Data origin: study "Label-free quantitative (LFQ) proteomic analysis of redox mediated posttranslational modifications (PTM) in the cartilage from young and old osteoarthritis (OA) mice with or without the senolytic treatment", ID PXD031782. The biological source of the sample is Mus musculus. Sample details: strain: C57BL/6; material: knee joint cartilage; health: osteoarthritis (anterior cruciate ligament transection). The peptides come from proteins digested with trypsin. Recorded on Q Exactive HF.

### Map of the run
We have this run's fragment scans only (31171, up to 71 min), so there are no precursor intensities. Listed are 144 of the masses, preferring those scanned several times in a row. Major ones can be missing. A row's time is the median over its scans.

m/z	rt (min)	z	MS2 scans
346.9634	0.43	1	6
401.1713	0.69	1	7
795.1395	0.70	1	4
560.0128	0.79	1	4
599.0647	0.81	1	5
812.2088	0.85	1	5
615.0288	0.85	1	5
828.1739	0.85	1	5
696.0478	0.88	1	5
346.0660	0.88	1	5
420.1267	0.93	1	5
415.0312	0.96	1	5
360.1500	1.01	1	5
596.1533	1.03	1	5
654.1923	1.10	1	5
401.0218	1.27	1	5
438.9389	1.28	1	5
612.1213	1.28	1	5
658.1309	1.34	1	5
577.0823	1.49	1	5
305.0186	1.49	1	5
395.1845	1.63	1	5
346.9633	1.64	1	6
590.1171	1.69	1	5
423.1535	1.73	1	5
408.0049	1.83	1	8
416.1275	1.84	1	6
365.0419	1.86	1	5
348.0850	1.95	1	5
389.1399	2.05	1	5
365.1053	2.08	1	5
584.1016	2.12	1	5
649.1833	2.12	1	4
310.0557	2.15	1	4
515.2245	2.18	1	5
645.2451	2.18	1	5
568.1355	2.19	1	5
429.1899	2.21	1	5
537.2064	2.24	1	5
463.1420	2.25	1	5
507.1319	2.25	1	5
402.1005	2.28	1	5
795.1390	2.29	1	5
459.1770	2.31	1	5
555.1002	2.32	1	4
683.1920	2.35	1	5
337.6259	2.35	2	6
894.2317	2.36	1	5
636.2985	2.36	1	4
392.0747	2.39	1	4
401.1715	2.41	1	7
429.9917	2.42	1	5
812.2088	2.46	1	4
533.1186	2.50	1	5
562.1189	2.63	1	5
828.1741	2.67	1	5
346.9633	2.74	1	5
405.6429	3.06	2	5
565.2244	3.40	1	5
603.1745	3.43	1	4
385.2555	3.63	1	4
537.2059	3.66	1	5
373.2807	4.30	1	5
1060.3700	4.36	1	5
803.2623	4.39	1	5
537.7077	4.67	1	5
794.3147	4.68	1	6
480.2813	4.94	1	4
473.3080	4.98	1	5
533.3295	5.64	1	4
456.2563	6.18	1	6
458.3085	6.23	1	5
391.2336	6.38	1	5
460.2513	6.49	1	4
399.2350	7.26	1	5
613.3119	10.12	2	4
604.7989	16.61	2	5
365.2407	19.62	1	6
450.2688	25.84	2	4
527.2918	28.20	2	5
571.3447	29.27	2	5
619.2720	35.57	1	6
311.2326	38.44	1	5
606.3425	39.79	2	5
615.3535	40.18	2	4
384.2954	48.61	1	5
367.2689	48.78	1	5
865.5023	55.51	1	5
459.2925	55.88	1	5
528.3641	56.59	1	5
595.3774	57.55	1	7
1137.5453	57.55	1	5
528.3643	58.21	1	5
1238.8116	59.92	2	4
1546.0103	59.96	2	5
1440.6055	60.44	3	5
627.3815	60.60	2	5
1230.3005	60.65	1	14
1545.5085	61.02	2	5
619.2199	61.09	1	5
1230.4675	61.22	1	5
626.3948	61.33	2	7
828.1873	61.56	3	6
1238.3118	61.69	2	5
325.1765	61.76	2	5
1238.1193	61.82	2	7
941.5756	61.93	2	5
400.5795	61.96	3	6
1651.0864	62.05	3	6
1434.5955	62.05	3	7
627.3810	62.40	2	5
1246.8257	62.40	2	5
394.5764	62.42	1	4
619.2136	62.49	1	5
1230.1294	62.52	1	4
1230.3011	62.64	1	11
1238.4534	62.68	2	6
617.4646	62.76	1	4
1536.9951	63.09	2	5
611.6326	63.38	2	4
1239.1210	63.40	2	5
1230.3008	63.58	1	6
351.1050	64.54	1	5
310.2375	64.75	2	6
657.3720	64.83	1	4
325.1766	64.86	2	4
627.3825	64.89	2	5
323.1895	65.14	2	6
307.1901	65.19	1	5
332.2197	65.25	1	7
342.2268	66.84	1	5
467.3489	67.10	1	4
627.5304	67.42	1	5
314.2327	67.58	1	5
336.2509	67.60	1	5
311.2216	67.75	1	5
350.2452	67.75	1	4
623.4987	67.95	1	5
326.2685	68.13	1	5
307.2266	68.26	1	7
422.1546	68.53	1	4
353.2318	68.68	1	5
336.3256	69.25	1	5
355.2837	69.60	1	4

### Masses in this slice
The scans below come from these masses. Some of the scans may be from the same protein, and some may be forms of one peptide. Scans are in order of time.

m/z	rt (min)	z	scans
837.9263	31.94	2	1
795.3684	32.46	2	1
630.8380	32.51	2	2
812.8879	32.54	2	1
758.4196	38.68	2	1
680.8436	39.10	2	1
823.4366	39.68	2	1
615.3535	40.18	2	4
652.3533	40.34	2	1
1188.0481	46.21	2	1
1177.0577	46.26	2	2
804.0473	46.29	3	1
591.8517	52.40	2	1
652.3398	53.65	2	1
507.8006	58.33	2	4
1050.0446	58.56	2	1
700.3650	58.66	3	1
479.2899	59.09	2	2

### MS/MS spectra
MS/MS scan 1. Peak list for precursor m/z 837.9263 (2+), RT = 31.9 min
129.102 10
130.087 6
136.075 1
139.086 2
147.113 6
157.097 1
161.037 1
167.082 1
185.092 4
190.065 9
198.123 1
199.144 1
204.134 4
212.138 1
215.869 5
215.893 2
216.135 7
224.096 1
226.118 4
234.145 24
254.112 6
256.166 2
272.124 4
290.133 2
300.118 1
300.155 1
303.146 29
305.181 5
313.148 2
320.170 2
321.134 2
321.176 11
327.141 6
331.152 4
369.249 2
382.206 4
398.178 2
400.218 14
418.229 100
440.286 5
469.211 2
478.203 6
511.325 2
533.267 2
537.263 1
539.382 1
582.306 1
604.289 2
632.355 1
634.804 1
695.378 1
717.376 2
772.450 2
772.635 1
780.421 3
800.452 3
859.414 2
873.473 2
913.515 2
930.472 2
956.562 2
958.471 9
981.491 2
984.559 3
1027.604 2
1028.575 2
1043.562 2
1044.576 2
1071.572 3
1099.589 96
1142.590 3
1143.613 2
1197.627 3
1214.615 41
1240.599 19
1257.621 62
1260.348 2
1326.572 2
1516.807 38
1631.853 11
Peaks accounted for: 147.113 y1, 234.145 y2, 321.176 y3, 418.229 y4, 604.289 y6, 717.376 y7, 873.473 y9, 1516.807 y14, 478.203 b3, 859.414 b7, 958.471 b8, 1142.590 b10, 1257.621 b11, 129.102 y1-H2O, 130.087 y1-NH3, 216.135 y2-H2O, 400.218 y4-H2O, 1240.599 b11-NH3, 930.472 a8, 157.097 int(VG), 167.082 int(PS-H2O), 185.092 int(PS), 198.123 int(PQ-CO), 226.118 int(PQ), 254.112 int(PSS-H2O), 256.166 int(VGV), 272.124 int(PSS), 300.118 int(DPS), 300.155 int(IAD), 320.170 int(YR), 369.249 int(VGVI), 382.206 int(PQVG), 136.075 Y immonium
Peptide: [+43.0058]-DYRPQVGVIADPSSK
Probability correct: 70%
Alternatives: something else, 30%

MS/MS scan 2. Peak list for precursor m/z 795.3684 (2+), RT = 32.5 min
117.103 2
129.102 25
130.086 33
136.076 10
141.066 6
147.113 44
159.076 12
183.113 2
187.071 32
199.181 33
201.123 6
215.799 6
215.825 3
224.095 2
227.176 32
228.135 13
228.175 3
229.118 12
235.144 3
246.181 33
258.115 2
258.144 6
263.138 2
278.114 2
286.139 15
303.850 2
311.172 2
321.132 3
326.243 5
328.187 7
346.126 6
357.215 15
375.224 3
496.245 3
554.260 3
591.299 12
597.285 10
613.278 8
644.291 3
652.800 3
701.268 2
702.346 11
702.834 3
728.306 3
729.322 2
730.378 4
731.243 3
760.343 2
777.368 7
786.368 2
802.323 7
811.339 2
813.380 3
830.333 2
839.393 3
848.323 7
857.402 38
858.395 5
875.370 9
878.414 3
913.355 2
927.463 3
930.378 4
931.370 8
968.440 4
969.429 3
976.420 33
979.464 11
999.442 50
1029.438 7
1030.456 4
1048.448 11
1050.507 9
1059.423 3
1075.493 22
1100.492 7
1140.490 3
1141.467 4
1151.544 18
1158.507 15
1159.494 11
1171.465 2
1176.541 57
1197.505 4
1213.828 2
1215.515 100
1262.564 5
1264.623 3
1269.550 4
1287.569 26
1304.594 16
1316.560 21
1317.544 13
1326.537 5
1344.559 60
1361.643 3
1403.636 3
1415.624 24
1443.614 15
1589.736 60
Peaks accounted for: 147.113 y1, 246.181 y2, 375.224 y3, 591.299 y5, 728.306 y6, 875.370 y7, 976.420 y8, 1075.493 y9, 1176.541 y10, 1304.594 y11, 652.800 y11++, 702.346 y12++, 187.071 b2, 286.139 b3, 999.442 b9, 1100.492 b10, 1215.515 b11, 1344.559 b12, 1443.614 b13, 129.102 y1-H2O, 130.086 y1-NH3, 357.215 y3-H2O, 1287.569 y11-NH3, 644.291 y11-NH3++, 597.285 b6-NH3, 1197.505 b11-H2O, 1326.537 b12-H2O, 159.076 a2, 258.144 a3, 1316.560 a12, 1415.624 a13, 786.368 parent-H2O++, 1589.736 parent, 183.113 int(TV-H2O), 201.123 int(TV), 228.135 int(VQ), 229.118 int(EV), 346.126 int(TDE)
Peptide: GEVQTVTFDTDEVK plus a sodium ion in place of a proton (+21.982 Da), site not determined
Probability correct: 90%

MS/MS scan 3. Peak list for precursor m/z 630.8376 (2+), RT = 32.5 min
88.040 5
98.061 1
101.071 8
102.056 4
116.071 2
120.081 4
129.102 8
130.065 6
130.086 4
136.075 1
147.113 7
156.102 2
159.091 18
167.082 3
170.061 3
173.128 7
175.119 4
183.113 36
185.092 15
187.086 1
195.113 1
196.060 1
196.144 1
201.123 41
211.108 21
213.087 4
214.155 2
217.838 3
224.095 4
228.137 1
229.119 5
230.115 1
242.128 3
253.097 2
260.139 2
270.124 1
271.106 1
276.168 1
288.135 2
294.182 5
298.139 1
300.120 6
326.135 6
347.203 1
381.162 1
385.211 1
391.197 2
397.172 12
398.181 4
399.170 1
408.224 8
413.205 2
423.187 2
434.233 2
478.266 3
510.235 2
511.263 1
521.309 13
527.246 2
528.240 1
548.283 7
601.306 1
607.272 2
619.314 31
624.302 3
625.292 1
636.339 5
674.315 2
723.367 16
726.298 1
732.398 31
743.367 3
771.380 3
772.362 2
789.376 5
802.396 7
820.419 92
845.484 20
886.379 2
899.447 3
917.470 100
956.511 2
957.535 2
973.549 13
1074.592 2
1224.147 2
Peaks accounted for: 175.119 y1, 276.168 y2, 347.203 y3, 434.233 y4, 548.283 y5, 619.314 y6, 732.398 y7, 845.484 y8, 973.549 y9, 1074.592 y10, 288.135 b2, 601.306 y6-H2O, 956.511 y9-NH3, 478.266 y9-H2O++, 270.124 b2-H2O, 398.181 b3-H2O, 399.170 b3-NH3, 511.263 b4-H2O, 260.139 a2, 101.071 Q immonium, 159.091 W immonium
Peptide: WTQLLANSATR
Probability correct: 99%

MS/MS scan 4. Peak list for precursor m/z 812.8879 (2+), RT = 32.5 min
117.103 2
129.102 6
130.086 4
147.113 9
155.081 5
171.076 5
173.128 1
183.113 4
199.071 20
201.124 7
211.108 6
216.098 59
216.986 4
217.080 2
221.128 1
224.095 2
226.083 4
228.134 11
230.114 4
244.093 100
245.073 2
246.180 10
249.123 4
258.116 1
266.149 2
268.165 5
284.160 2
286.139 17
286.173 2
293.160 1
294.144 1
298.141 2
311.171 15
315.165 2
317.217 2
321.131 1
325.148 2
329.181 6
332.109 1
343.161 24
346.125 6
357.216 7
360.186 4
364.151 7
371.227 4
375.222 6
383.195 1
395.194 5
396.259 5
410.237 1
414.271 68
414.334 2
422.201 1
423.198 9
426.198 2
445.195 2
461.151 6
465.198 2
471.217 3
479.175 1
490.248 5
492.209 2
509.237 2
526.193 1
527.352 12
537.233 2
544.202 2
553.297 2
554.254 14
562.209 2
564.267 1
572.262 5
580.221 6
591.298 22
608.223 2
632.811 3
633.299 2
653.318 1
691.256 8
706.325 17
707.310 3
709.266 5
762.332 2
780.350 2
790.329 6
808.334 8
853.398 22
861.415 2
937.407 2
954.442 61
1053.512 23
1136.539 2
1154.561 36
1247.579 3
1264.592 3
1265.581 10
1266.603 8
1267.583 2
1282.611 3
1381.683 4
Relative to scan 2, the neutral mass is about 35.04 Da heavier. The peaks in common include that scan's y1, y2, y3 and y5.
Peaks accounted for: 147.113 y1, 246.180 y2, 375.222 y3, 490.248 y4, 591.298 y5, 706.325 y6, 853.398 y7, 954.442 y8, 1053.512 y9, 1154.561 y10, 1282.611 y11, 1381.683 y12, 244.093 b2, 343.161 b3, 471.217 b4, 572.262 b5, 129.102 y1-H2O, 130.086 y1-NH3, 357.216 y3-H2O, 937.407 y8-NH3, 1136.539 y10-H2O, 1264.592 y11-H2O, 1265.581 y11-NH3, 632.811 y11-H2O++, 633.299 y11-NH3++, 226.083 b2-H2O, 325.148 b3-H2O, 554.254 b5-H2O, 653.318 b6-H2O, 216.098 a2, 315.165 a3, 173.128 int(TV-CO), 183.113 int(TV-H2O), 199.071 int(DT-H2O), 201.124 int(TV), 217.080 int(DT), 221.128 int(TF-CO), 228.134 int(VQ), 230.114 int(QT), 249.123 int(TF), 311.171 int(VQT-H2O), 329.181 int(VQT), 332.109 int(DTD), 346.125 int(TDE), 364.151 int(TFD), 445.195 int(TDEV), 461.151 int(DTDE), 465.198 int(TFDT), 479.175 int(FDTD)
Peptide: [+57.0215]-GEVQTVTFDTDEVK
Probability correct: 65%
Alternatives: GE[+57.0215]VQTVTFDTDEVK, 5%; something else, 30%

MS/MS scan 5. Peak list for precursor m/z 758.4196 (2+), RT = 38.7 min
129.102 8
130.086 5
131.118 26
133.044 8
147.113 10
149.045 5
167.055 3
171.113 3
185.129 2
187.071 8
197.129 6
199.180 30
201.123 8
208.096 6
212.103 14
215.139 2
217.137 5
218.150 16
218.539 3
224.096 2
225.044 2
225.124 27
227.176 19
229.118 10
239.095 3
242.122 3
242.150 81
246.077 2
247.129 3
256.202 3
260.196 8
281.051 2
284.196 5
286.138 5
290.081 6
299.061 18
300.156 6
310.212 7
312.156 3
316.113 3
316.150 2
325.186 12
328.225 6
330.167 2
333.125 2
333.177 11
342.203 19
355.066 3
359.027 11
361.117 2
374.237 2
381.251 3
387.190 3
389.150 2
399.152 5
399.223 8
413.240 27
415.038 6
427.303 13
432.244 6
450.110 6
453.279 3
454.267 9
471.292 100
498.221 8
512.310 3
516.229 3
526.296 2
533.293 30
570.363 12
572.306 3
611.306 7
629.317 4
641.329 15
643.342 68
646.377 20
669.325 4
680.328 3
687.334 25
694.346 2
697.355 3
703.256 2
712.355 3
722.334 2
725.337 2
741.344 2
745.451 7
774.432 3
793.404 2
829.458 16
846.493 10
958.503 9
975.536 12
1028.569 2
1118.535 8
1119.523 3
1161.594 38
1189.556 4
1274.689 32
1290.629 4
Peaks accounted for: 147.113 y1, 218.150 y2, 333.177 y3, 432.244 y4, 533.293 y5, 646.377 y6, 745.451 y7, 846.493 y8, 975.536 y9, 1161.594 y11, 1274.689 y12, 242.150 b2, 129.102 y1-H2O, 130.086 y1-NH3, 201.123 y2-NH3, 316.150 y3-NH3, 958.503 y9-NH3, 225.124 b2-NH3, 286.138 int(VDA), 300.156 int(IGE), 312.156 int(ETV-H2O), 316.113 int(GEE), 330.167 int(ETV), 387.190 int(TVDA)
Peptide: IQIGEETVITVDAK
Probability correct: 99%

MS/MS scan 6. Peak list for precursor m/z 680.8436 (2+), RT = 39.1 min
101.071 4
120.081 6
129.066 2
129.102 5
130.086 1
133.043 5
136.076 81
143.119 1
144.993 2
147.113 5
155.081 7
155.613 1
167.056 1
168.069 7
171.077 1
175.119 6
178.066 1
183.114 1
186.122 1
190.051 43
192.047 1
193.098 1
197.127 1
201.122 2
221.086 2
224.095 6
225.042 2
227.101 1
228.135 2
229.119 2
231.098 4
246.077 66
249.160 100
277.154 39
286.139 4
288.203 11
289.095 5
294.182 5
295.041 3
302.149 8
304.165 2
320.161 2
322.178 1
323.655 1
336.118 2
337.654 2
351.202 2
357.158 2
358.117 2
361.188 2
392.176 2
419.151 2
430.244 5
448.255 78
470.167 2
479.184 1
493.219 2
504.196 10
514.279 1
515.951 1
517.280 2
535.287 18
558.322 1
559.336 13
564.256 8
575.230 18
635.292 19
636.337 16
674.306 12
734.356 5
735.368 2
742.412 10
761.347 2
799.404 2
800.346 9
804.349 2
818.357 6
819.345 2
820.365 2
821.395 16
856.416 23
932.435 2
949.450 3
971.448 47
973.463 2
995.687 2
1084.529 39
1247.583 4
Peaks accounted for: 147.113 y1, 294.182 y2, 351.202 y3, 448.255 y4, 535.287 y5, 636.337 y6, 799.404 y7, 856.416 y8, 971.448 y9, 1084.529 y10, 1247.583 y11, 277.154 b2, 129.102 y1-H2O, 130.086 y1-NH3, 430.244 y4-H2O, 517.280 y5-H2O, 249.160 a2, 155.081 int(PG), 201.122 int(LD-CO), 229.119 int(LD), 286.139 int(LDG), 302.149 int(PGF), 336.118 int(DGY), 120.081 F immonium, 136.076 Y immonium
Peptide: IYLDGYTSPGFK
Probability correct: 99%

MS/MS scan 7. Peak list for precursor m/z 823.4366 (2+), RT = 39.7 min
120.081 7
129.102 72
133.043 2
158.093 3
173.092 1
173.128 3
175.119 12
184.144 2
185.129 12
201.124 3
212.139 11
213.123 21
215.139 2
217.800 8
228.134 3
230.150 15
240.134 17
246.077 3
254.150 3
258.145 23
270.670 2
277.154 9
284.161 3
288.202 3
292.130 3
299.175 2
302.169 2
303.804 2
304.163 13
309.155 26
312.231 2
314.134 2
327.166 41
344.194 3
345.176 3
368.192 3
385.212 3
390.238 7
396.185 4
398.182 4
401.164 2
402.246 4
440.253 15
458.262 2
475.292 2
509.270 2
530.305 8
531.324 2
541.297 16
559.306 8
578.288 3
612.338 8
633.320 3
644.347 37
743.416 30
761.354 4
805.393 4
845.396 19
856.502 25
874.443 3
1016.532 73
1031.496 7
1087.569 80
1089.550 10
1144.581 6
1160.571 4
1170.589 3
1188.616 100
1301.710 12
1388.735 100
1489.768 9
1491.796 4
Peaks accounted for: 175.119 y1, 288.202 y2, 402.246 y3, 530.305 y4, 644.347 y5, 743.416 y6, 856.502 y7, 1016.532 y8, 1087.569 y9, 1188.616 y10, 1301.710 y11, 1388.735 y12, 1489.768 y13, 258.145 b2, 345.176 b3, 458.262 b4, 559.306 b5, 158.093 y1-NH3, 240.134 b2-H2O, 327.166 b3-H2O, 440.253 b4-H2O, 541.297 b5-H2O, 612.338 b6-H2O, 129.102 a1, 230.150 a2, 173.092 int(TA), 173.128 int(SL-CO), 201.124 int(SL), 215.139 int(LT), 228.134 int(NL), 284.161 int(TSL-H2O), 302.169 int(TSL), 133.043 C(cam) immonium
Peptide: [+57.0215]-VTSLTAC[+57.0215]LVNQNLR
Probability correct: 85%
Alternatives: something else, 15%

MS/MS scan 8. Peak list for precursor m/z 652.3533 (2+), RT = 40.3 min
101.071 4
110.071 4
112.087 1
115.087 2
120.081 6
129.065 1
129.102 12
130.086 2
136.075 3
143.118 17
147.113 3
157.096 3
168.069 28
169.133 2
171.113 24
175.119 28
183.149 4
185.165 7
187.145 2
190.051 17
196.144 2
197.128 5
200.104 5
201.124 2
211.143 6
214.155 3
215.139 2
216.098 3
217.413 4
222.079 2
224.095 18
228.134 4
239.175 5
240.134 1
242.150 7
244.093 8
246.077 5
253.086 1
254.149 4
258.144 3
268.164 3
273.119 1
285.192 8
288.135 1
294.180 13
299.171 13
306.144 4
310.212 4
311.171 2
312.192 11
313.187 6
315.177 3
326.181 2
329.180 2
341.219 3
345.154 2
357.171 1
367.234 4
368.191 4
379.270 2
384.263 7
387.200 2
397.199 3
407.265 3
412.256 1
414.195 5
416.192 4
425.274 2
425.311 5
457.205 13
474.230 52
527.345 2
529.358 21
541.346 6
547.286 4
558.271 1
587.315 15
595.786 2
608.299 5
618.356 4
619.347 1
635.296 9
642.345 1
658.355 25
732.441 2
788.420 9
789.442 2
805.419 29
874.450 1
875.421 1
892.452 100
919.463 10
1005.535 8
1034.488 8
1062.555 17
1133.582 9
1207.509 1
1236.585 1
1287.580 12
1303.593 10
Peaks accounted for: 175.119 y1, 474.230 y4, 587.315 y5, 658.355 y6, 805.419 y7, 892.452 y8, 1005.535 y9, 1062.555 y10, 171.113 b2, 242.150 b3, 299.171 b4, 412.256 b5, 273.119 y2-NH3, 457.205 y4-NH3, 875.421 y8-NH3, 143.118 a2, 214.155 a3, 384.263 a5, 101.071 int(AG-CO), 129.065 int(AG), 183.149 int(IP-CO), 200.104 int(AAG), 201.124 int(IS), 211.143 int(IP), 240.134 int(GIS-H2O), 258.144 int(GIS), 288.135 int(SFA-H2O), 306.144 int(SFA), 313.187 int(AAGI), 329.180 int(AGIS), 112.087 R-NH3 immonium, 120.081 F immonium
Peptide: VAAGISFAIPSDR
Probability correct: 99%

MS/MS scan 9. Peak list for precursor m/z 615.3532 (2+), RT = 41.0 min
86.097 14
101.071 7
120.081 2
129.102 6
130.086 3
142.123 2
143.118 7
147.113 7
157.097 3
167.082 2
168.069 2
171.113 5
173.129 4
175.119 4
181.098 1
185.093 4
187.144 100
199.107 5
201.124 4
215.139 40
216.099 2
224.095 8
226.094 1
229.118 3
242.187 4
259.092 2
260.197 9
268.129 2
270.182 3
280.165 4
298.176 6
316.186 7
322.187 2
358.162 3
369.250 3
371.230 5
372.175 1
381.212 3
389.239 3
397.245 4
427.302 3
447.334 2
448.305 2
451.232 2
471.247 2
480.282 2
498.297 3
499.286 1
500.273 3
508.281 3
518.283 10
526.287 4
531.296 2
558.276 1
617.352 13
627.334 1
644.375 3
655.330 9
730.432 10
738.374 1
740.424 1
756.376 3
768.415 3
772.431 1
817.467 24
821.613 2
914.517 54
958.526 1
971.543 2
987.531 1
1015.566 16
Peaks accounted for: 147.113 y1, 260.197 y2, 389.239 y3, 518.283 y4, 617.352 y5, 730.432 y6, 817.467 y7, 914.517 y8, 1015.566 y9, 215.139 b2, 316.186 b3, 500.273 b5, 129.102 y1-H2O, 130.086 y1-NH3, 242.187 y2-H2O, 371.230 y3-H2O, 499.286 y9-H2O++, 298.176 b3-H2O, 187.144 a2, 157.097 int(PS-CO), 167.082 int(PS-H2O), 171.113 int(TP-CO), 173.129 int(SL-CO), 181.098 int(TP-H2O), 185.093 int(PS), 199.107 int(TP), 201.124 int(SL), 229.118 int(VE), 259.092 int(EE), 358.162 int(VEE), 372.175 int(EEL), 397.245 int(PSLV), 471.247 int(LVEE), 526.287 int(PSLVE), 655.330 int(PSLVEE), 86.097 L/I immonium
Peptide: TITPSLVEELK
Probability correct: 99%

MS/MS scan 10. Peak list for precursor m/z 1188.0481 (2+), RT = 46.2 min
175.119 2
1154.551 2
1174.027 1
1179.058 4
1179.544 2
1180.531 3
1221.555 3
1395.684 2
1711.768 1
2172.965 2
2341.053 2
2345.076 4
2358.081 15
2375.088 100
Peaks accounted for: 175.119 y1, 1221.555 y11, 1154.551 b11, 1711.768 y16-NH3, 1179.058 parent-H2O++, 1179.544 parent-NH3++, 2375.088 parent
Peptide: NFASVQGVSLESGSFPSYSAYR, carrying a sodium ion in place of a proton (+21.982 Da) at an undetermined site
Probability correct: 40%
Alternatives: something else, 60%

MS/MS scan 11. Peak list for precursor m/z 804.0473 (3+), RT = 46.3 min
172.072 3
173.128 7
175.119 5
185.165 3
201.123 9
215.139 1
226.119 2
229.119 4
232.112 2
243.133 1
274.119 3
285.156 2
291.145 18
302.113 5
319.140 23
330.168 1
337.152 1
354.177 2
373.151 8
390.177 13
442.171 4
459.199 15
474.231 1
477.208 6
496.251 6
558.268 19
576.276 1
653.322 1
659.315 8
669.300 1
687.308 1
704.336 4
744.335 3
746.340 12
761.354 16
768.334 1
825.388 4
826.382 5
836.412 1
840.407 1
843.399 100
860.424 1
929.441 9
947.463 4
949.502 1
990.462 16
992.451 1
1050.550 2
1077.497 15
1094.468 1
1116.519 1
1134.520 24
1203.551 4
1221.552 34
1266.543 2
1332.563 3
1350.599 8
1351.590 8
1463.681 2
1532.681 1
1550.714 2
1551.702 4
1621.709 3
Peaks accounted for: 175.119 y1, 496.251 y4, 659.315 y5, 746.340 y6, 843.399 y7, 990.462 y8, 1077.497 y9, 1134.520 y10, 1221.552 y11, 1350.599 y12, 1463.681 y13, 1550.714 y14, 825.388 y15++, 172.072 b1, 319.140 b2, 390.177 b3, 477.208 b4, 576.276 b5, 704.336 b6, 761.354 b7, 860.424 b8, 947.463 b9, 1116.519 y10-H2O, 1203.551 y11-H2O, 302.113 b2-NH3, 373.151 b3-NH3, 459.199 b4-H2O, 558.268 b5-H2O, 687.308 b6-NH3, 744.335 b7-NH3, 929.441 b9-H2O, 291.145 a2, 173.128 int(SL-CO), 201.123 int(SL), 215.139 int(LE-CO), 243.133 int(LE), 285.156 int(VQG), 330.168 int(SLE)
Peptide: [+57.0215]-NFASVQGVSLESGSFPSYSAYR
Probability correct: 85%
Alternatives: something else, 15%

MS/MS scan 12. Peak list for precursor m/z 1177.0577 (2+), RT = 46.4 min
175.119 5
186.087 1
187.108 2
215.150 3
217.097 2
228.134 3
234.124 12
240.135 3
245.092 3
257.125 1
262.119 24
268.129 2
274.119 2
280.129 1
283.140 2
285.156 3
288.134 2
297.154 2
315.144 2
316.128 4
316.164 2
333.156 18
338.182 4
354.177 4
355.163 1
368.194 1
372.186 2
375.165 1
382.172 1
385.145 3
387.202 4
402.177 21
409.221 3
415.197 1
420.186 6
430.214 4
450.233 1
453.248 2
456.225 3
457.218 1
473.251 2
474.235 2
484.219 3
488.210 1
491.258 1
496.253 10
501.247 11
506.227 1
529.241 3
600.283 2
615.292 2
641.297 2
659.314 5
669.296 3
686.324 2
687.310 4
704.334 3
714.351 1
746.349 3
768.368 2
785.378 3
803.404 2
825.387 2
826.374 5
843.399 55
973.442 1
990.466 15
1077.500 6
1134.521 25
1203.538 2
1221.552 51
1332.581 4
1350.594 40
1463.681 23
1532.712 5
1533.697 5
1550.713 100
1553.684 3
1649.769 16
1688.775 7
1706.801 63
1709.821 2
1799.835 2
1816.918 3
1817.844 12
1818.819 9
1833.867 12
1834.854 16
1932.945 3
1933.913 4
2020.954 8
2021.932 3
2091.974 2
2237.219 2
Against scan 11, the neutral mass is about 57.02 Da lighter. The peaks in common include that scan's y8, y9, y10, y11, y12, y13, y14 and y15++. Moved by the same mass: that scan's b2 to 262.119, b3 to 333.156, b4 to 420.186, b7 to 704.334, b8 to 803.404.
Peaks accounted for: 175.119 y1, 338.182 y2, 409.221 y3, 496.253 y4, 659.314 y5, 746.349 y6, 843.399 y7, 990.466 y8, 1077.500 y9, 1134.521 y10, 1221.552 y11, 1350.594 y12, 1463.681 y13, 1550.713 y14, 1649.769 y15, 825.387 y15++, 1706.801 y16, 1834.854 y17, 1933.913 y18, 2020.954 y19, 262.119 b2, 333.156 b3, 420.186 b4, 704.334 b7, 803.404 b8, 641.297 y5-H2O, 826.374 y7-NH3, 973.442 y8-NH3, 1203.538 y11-H2O, 1332.581 y12-H2O, 1532.712 y14-H2O, 1533.697 y14-NH3, 1688.775 y16-H2O, 1817.844 y17-NH3, 245.092 b2-NH3, 315.144 b3-H2O, 316.128 b3-NH3, 402.177 b4-H2O, 501.247 b5-H2O, 686.324 b7-H2O, 687.310 b7-NH3, 234.124 a2, 186.087 int(QG), 187.108 int(SV), 228.134 int(VQ), 285.156 int(VQG), 372.186 int(SVQG), 506.227 int(PSYSA)
Peptide: NFASVQGVSLESGSFPSYSAYR
Probability correct: 99%

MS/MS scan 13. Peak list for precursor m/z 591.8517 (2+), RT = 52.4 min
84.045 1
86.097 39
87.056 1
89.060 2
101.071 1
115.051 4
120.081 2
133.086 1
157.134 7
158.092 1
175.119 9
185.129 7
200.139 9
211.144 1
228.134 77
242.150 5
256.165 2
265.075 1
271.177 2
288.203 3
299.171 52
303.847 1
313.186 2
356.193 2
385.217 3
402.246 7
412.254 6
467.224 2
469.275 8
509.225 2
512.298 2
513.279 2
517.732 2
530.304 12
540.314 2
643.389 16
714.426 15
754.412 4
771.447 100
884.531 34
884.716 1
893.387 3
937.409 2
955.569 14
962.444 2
Peaks accounted for: 175.119 y1, 288.203 y2, 402.246 y3, 530.304 y4, 643.389 y5, 714.426 y6, 771.447 y7, 884.531 y8, 955.569 y9, 115.051 b1, 228.134 b2, 299.171 b3, 412.254 b4, 469.275 b5, 540.314 b6, 158.092 y1-NH3, 385.217 y3-NH3, 513.279 y4-NH3, 87.056 a1, 200.139 a2, 271.177 a3, 157.134 int(LA-CO), 185.129 int(LA), 242.150 int(LQ), 313.186 int(ALQ), 356.193 int(LQN), 84.045 Q-NH3 immonium, 86.097 L/I immonium, 101.071 Q immonium
Peptide: [+43.0058]-ALALGALQNIR
Probability correct: 90%

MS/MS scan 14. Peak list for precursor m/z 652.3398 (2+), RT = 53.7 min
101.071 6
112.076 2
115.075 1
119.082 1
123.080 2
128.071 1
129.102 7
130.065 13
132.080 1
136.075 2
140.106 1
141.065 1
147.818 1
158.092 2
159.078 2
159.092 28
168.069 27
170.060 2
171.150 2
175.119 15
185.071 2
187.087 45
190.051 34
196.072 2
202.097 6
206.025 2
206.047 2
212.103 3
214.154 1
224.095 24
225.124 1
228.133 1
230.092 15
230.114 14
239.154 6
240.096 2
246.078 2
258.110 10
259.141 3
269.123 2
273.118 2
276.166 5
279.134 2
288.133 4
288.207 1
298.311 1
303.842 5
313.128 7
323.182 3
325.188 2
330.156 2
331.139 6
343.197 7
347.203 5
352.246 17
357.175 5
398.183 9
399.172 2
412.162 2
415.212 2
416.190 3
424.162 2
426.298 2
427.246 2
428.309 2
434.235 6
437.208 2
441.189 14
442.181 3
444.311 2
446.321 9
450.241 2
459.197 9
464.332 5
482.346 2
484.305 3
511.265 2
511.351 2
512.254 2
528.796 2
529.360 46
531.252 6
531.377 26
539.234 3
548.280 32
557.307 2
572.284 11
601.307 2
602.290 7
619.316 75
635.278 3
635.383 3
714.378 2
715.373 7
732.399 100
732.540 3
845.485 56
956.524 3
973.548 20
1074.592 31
Compared with scan 3, this peptide measures about 43.00 Da heavier. Shared peaks include scan 3's y3, y4, y5, y6, y7, y8, y9 and y10. Moved by the same mass: scan 3's b2 to 331.139.
Peaks accounted for: 175.119 y1, 276.166 y2, 347.203 y3, 434.235 y4, 548.280 y5, 619.316 y6, 732.399 y7, 845.485 y8, 973.548 y9, 1074.592 y10, 230.092 b1, 331.139 b2, 459.197 b3, 572.284 b4, 158.092 y1-NH3, 259.141 y2-NH3, 531.252 y5-NH3, 601.307 y6-H2O, 602.290 y6-NH3, 715.373 y7-NH3, 956.524 y9-NH3, 528.796 y10-H2O++, 313.128 b2-H2O, 441.189 b3-H2O, 202.097 a1, 141.065 int(SA-H2O), 159.078 int(SA), 212.103 int(TQ-H2O), 230.114 int(TQ), 273.118 int(ANS), 325.188 int(TQL-H2O), 343.197 int(TQL), 101.071 Q immonium, 159.092 W immonium
Peptide: [+43.0058]-WTQLLANSATR
Probability correct: 90%

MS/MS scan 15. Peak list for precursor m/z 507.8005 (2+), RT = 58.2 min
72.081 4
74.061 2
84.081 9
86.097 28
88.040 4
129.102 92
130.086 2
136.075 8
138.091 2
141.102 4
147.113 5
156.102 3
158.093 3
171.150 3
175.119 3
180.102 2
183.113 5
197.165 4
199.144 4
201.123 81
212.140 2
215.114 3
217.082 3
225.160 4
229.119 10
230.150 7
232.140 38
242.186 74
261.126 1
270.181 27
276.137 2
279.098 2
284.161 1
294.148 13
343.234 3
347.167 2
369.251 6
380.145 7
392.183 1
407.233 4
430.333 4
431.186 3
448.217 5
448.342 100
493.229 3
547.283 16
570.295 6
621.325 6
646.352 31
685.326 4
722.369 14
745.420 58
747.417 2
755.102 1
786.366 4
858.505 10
Peaks accounted for: 175.119 y1, 232.140 y2, 347.167 y3, 448.217 y4, 547.283 y5, 646.352 y6, 745.420 y7, 858.505 y8, 270.181 b2, 369.251 b3, 158.093 y1-NH3, 215.114 y2-NH3, 431.186 y4-NH3, 129.102 a1, 242.186 a2, 171.150 int(VV-CO), 183.113 int(VT-H2O), 199.144 int(VV), 201.123 int(VT), 217.082 int(TD), 72.081 V immonium, 74.061 T immonium, 86.097 L/I immonium, 88.040 D immonium
Peptide: [+57.0215]-VLVVVTDGR
Probability correct: 85%
Alternatives: something else, 15%

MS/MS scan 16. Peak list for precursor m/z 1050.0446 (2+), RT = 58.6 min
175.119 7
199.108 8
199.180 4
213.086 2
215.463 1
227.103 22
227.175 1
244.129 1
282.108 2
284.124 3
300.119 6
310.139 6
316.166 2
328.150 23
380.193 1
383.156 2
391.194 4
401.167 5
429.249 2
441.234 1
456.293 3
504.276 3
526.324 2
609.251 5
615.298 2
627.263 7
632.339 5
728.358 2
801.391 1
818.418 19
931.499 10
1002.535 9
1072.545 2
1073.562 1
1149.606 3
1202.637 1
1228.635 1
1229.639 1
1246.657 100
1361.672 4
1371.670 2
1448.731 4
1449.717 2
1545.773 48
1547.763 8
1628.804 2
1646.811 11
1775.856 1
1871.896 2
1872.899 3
Peaks accounted for: 175.119 y1, 391.194 y3, 504.276 y4, 632.339 y5, 818.418 y6, 931.499 y7, 1002.535 y8, 1149.606 y9, 1246.657 y10, 1361.672 y11, 1448.731 y12, 1545.773 y13, 1646.811 y14, 1775.856 y15, 1872.899 y16, 227.175 b2, 801.391 y6-NH3, 1228.635 y10-H2O, 1229.639 y10-NH3, 1628.804 y14-H2O, 199.180 a2, 199.108 int(TP), 213.086 int(DP), 227.103 int(PE), 282.108 int(PSD-H2O), 300.119 int(PSD), 310.139 int(PET-H2O), 316.166 int(PFA), 328.150 int(PET), 401.167 int(TPSD), 429.249 int(PFAI), 441.234 int(LPET), 627.263 int(PETPSD)
Peptide: LLPETPSDPFAIWQITDR
Probability correct: 99%

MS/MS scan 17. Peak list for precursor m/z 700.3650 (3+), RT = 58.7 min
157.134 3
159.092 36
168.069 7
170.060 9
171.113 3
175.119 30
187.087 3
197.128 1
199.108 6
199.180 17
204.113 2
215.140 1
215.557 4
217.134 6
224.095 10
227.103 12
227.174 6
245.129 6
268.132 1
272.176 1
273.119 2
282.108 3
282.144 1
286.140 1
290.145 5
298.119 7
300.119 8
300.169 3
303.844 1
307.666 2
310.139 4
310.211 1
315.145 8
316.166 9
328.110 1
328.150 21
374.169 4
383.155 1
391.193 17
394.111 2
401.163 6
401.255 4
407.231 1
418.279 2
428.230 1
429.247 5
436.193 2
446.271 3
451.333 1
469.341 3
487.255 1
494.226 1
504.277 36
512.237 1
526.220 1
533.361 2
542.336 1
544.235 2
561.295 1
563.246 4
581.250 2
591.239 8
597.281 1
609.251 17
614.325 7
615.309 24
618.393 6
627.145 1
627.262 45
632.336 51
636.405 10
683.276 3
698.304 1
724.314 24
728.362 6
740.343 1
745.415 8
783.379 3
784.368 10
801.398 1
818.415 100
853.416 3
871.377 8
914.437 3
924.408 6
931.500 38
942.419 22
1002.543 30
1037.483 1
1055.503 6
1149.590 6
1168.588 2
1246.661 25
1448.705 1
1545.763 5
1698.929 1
Same neutral mass as scan 16, in a different charge state and at about the same time. Shared peaks include scan 16's y5, y6, y7, y8, y9, y10, y12 and y13.
Peaks accounted for: 175.119 y1, 290.145 y2, 391.193 y3, 504.277 y4, 632.336 y5, 818.415 y6, 931.500 y7, 1002.543 y8, 1149.590 y9, 1246.661 y10, 1448.705 y12, 1545.763 y13, 227.174 b2, 1168.588 b11, 273.119 y2-NH3, 374.169 y3-NH3, 487.255 y4-NH3, 614.325 y5-H2O, 615.309 y5-NH3, 307.666 y5-H2O++, 801.398 y6-NH3, 199.180 a2, 171.113 int(TP-CO), 197.128 int(IT-H2O), 199.108 int(TP), 215.140 int(IT), 217.134 int(PF-CO), 227.103 int(PE), 245.129 int(PF), 268.132 int(TPS-H2O), 272.176 int(IW-CO), 282.108 int(PSD-H2O), 286.140 int(TPS), 300.119 int(PSD), 300.169 int(IW), 310.139 int(PET-H2O), 315.145 int(WQ), 316.166 int(PFA), 328.150 int(PET), 401.163 int(TPSD), 428.230 int(IWQ), 429.247 int(PFAI), 512.237 int(PETPS), 627.262 int(PETPSD), 159.092 W immonium
Peptide: LLPETPSDPFAIWQITDR
Probability correct: 99%

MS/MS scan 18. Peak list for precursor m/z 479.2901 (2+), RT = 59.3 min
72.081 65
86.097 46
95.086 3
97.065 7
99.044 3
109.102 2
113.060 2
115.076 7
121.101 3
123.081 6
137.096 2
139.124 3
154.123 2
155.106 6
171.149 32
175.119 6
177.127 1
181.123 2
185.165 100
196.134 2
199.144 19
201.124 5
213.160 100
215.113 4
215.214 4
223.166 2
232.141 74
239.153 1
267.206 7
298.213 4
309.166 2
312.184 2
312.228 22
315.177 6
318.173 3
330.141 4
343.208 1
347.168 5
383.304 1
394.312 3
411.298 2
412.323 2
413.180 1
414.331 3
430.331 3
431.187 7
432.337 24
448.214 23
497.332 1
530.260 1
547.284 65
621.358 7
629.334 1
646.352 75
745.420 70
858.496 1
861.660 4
Relative to scan 15, the neutral mass is about 57.02 Da lighter. Recurring here: scan 15's y1, y2, y3, y4, y5, y6 and y7. Moved by the same mass: scan 15's b2 to 213.160, b3 to 312.228.
Peaks accounted for: 175.119 y1, 232.141 y2, 347.168 y3, 448.214 y4, 547.284 y5, 646.352 y6, 745.420 y7, 213.160 b2, 312.228 b3, 411.298 b4, 215.113 y2-NH3, 330.141 y3-NH3, 431.187 y4-NH3, 530.260 y5-NH3, 185.165 a2, 383.304 a4, 171.149 int(VV-CO), 199.144 int(VV), 201.124 int(VT), 298.213 int(VVV), 72.081 V immonium, 86.097 L/I immonium
Peptide: VLVVVTDGR
Probability correct: 99%

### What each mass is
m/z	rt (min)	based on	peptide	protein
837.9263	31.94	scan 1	[+43.0058]-DYRPQVGVIADPSSK (uncertain)	Col12a1, if the peptide is right
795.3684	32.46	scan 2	GEVQTVTFDTDEVK plus a sodium ion in place of a proton (+21.982 Da), site not determined	Col12a1
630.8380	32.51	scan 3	WTQLLANSATR	Sptan1
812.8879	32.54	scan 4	[+57.0215]-GEVQTVTFDTDEVK (uncertain)	Col12a1, if the peptide is right
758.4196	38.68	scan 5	IQIGEETVITVDAK	Flnc
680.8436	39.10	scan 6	IYLDGYTSPGFK	Col12a1
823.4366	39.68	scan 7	[+57.0215]-VTSLTAC[+57.0215]LVNQNLR	Thy1
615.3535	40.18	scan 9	TITPSLVEELK	Htra3
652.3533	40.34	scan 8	VAAGISFAIPSDR	Htra3
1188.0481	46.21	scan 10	NFASVQGVSLESGSFPSYSAYR with a sodium ion in place of a proton (+21.982 Da); the site is not settled (only a guess)	Col12a1, if the peptide is right
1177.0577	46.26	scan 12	NFASVQGVSLESGSFPSYSAYR	Col12a1
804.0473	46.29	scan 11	[+57.0215]-NFASVQGVSLESGSFPSYSAYR	Col12a1
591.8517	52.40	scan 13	[+43.0058]-ALALGALQNIR	Col12a1
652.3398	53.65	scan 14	[+43.0058]-WTQLLANSATR	Sptan1
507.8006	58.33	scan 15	[+57.0215]-VLVVVTDGR	Col12a1
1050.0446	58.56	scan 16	LLPETPSDPFAIWQITDR	Col12a1
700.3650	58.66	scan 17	LLPETPSDPFAIWQITDR	Col12a1
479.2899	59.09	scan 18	VLVVVTDGR	Col12a1

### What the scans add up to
- Scans 2, 6, 11, 12, 13, 15, 16, 17 and 18: 6 peptides of Collagen alpha-1(XII) chain (Col12a1, Q60847). These scans cover residues 2387-2397, 2430-2438, 2513-2524, 2535-2556, 2587-2604 and 2630-2643 of its 3120 residues. Scans 1, 4 and 10 may belong here too.
- Scans 8 and 9: 2 peptides of Serine protease HTRA3 (Htra3, Q9D236). These scans cover residues 330-342 and 369-379 of its 459 residues.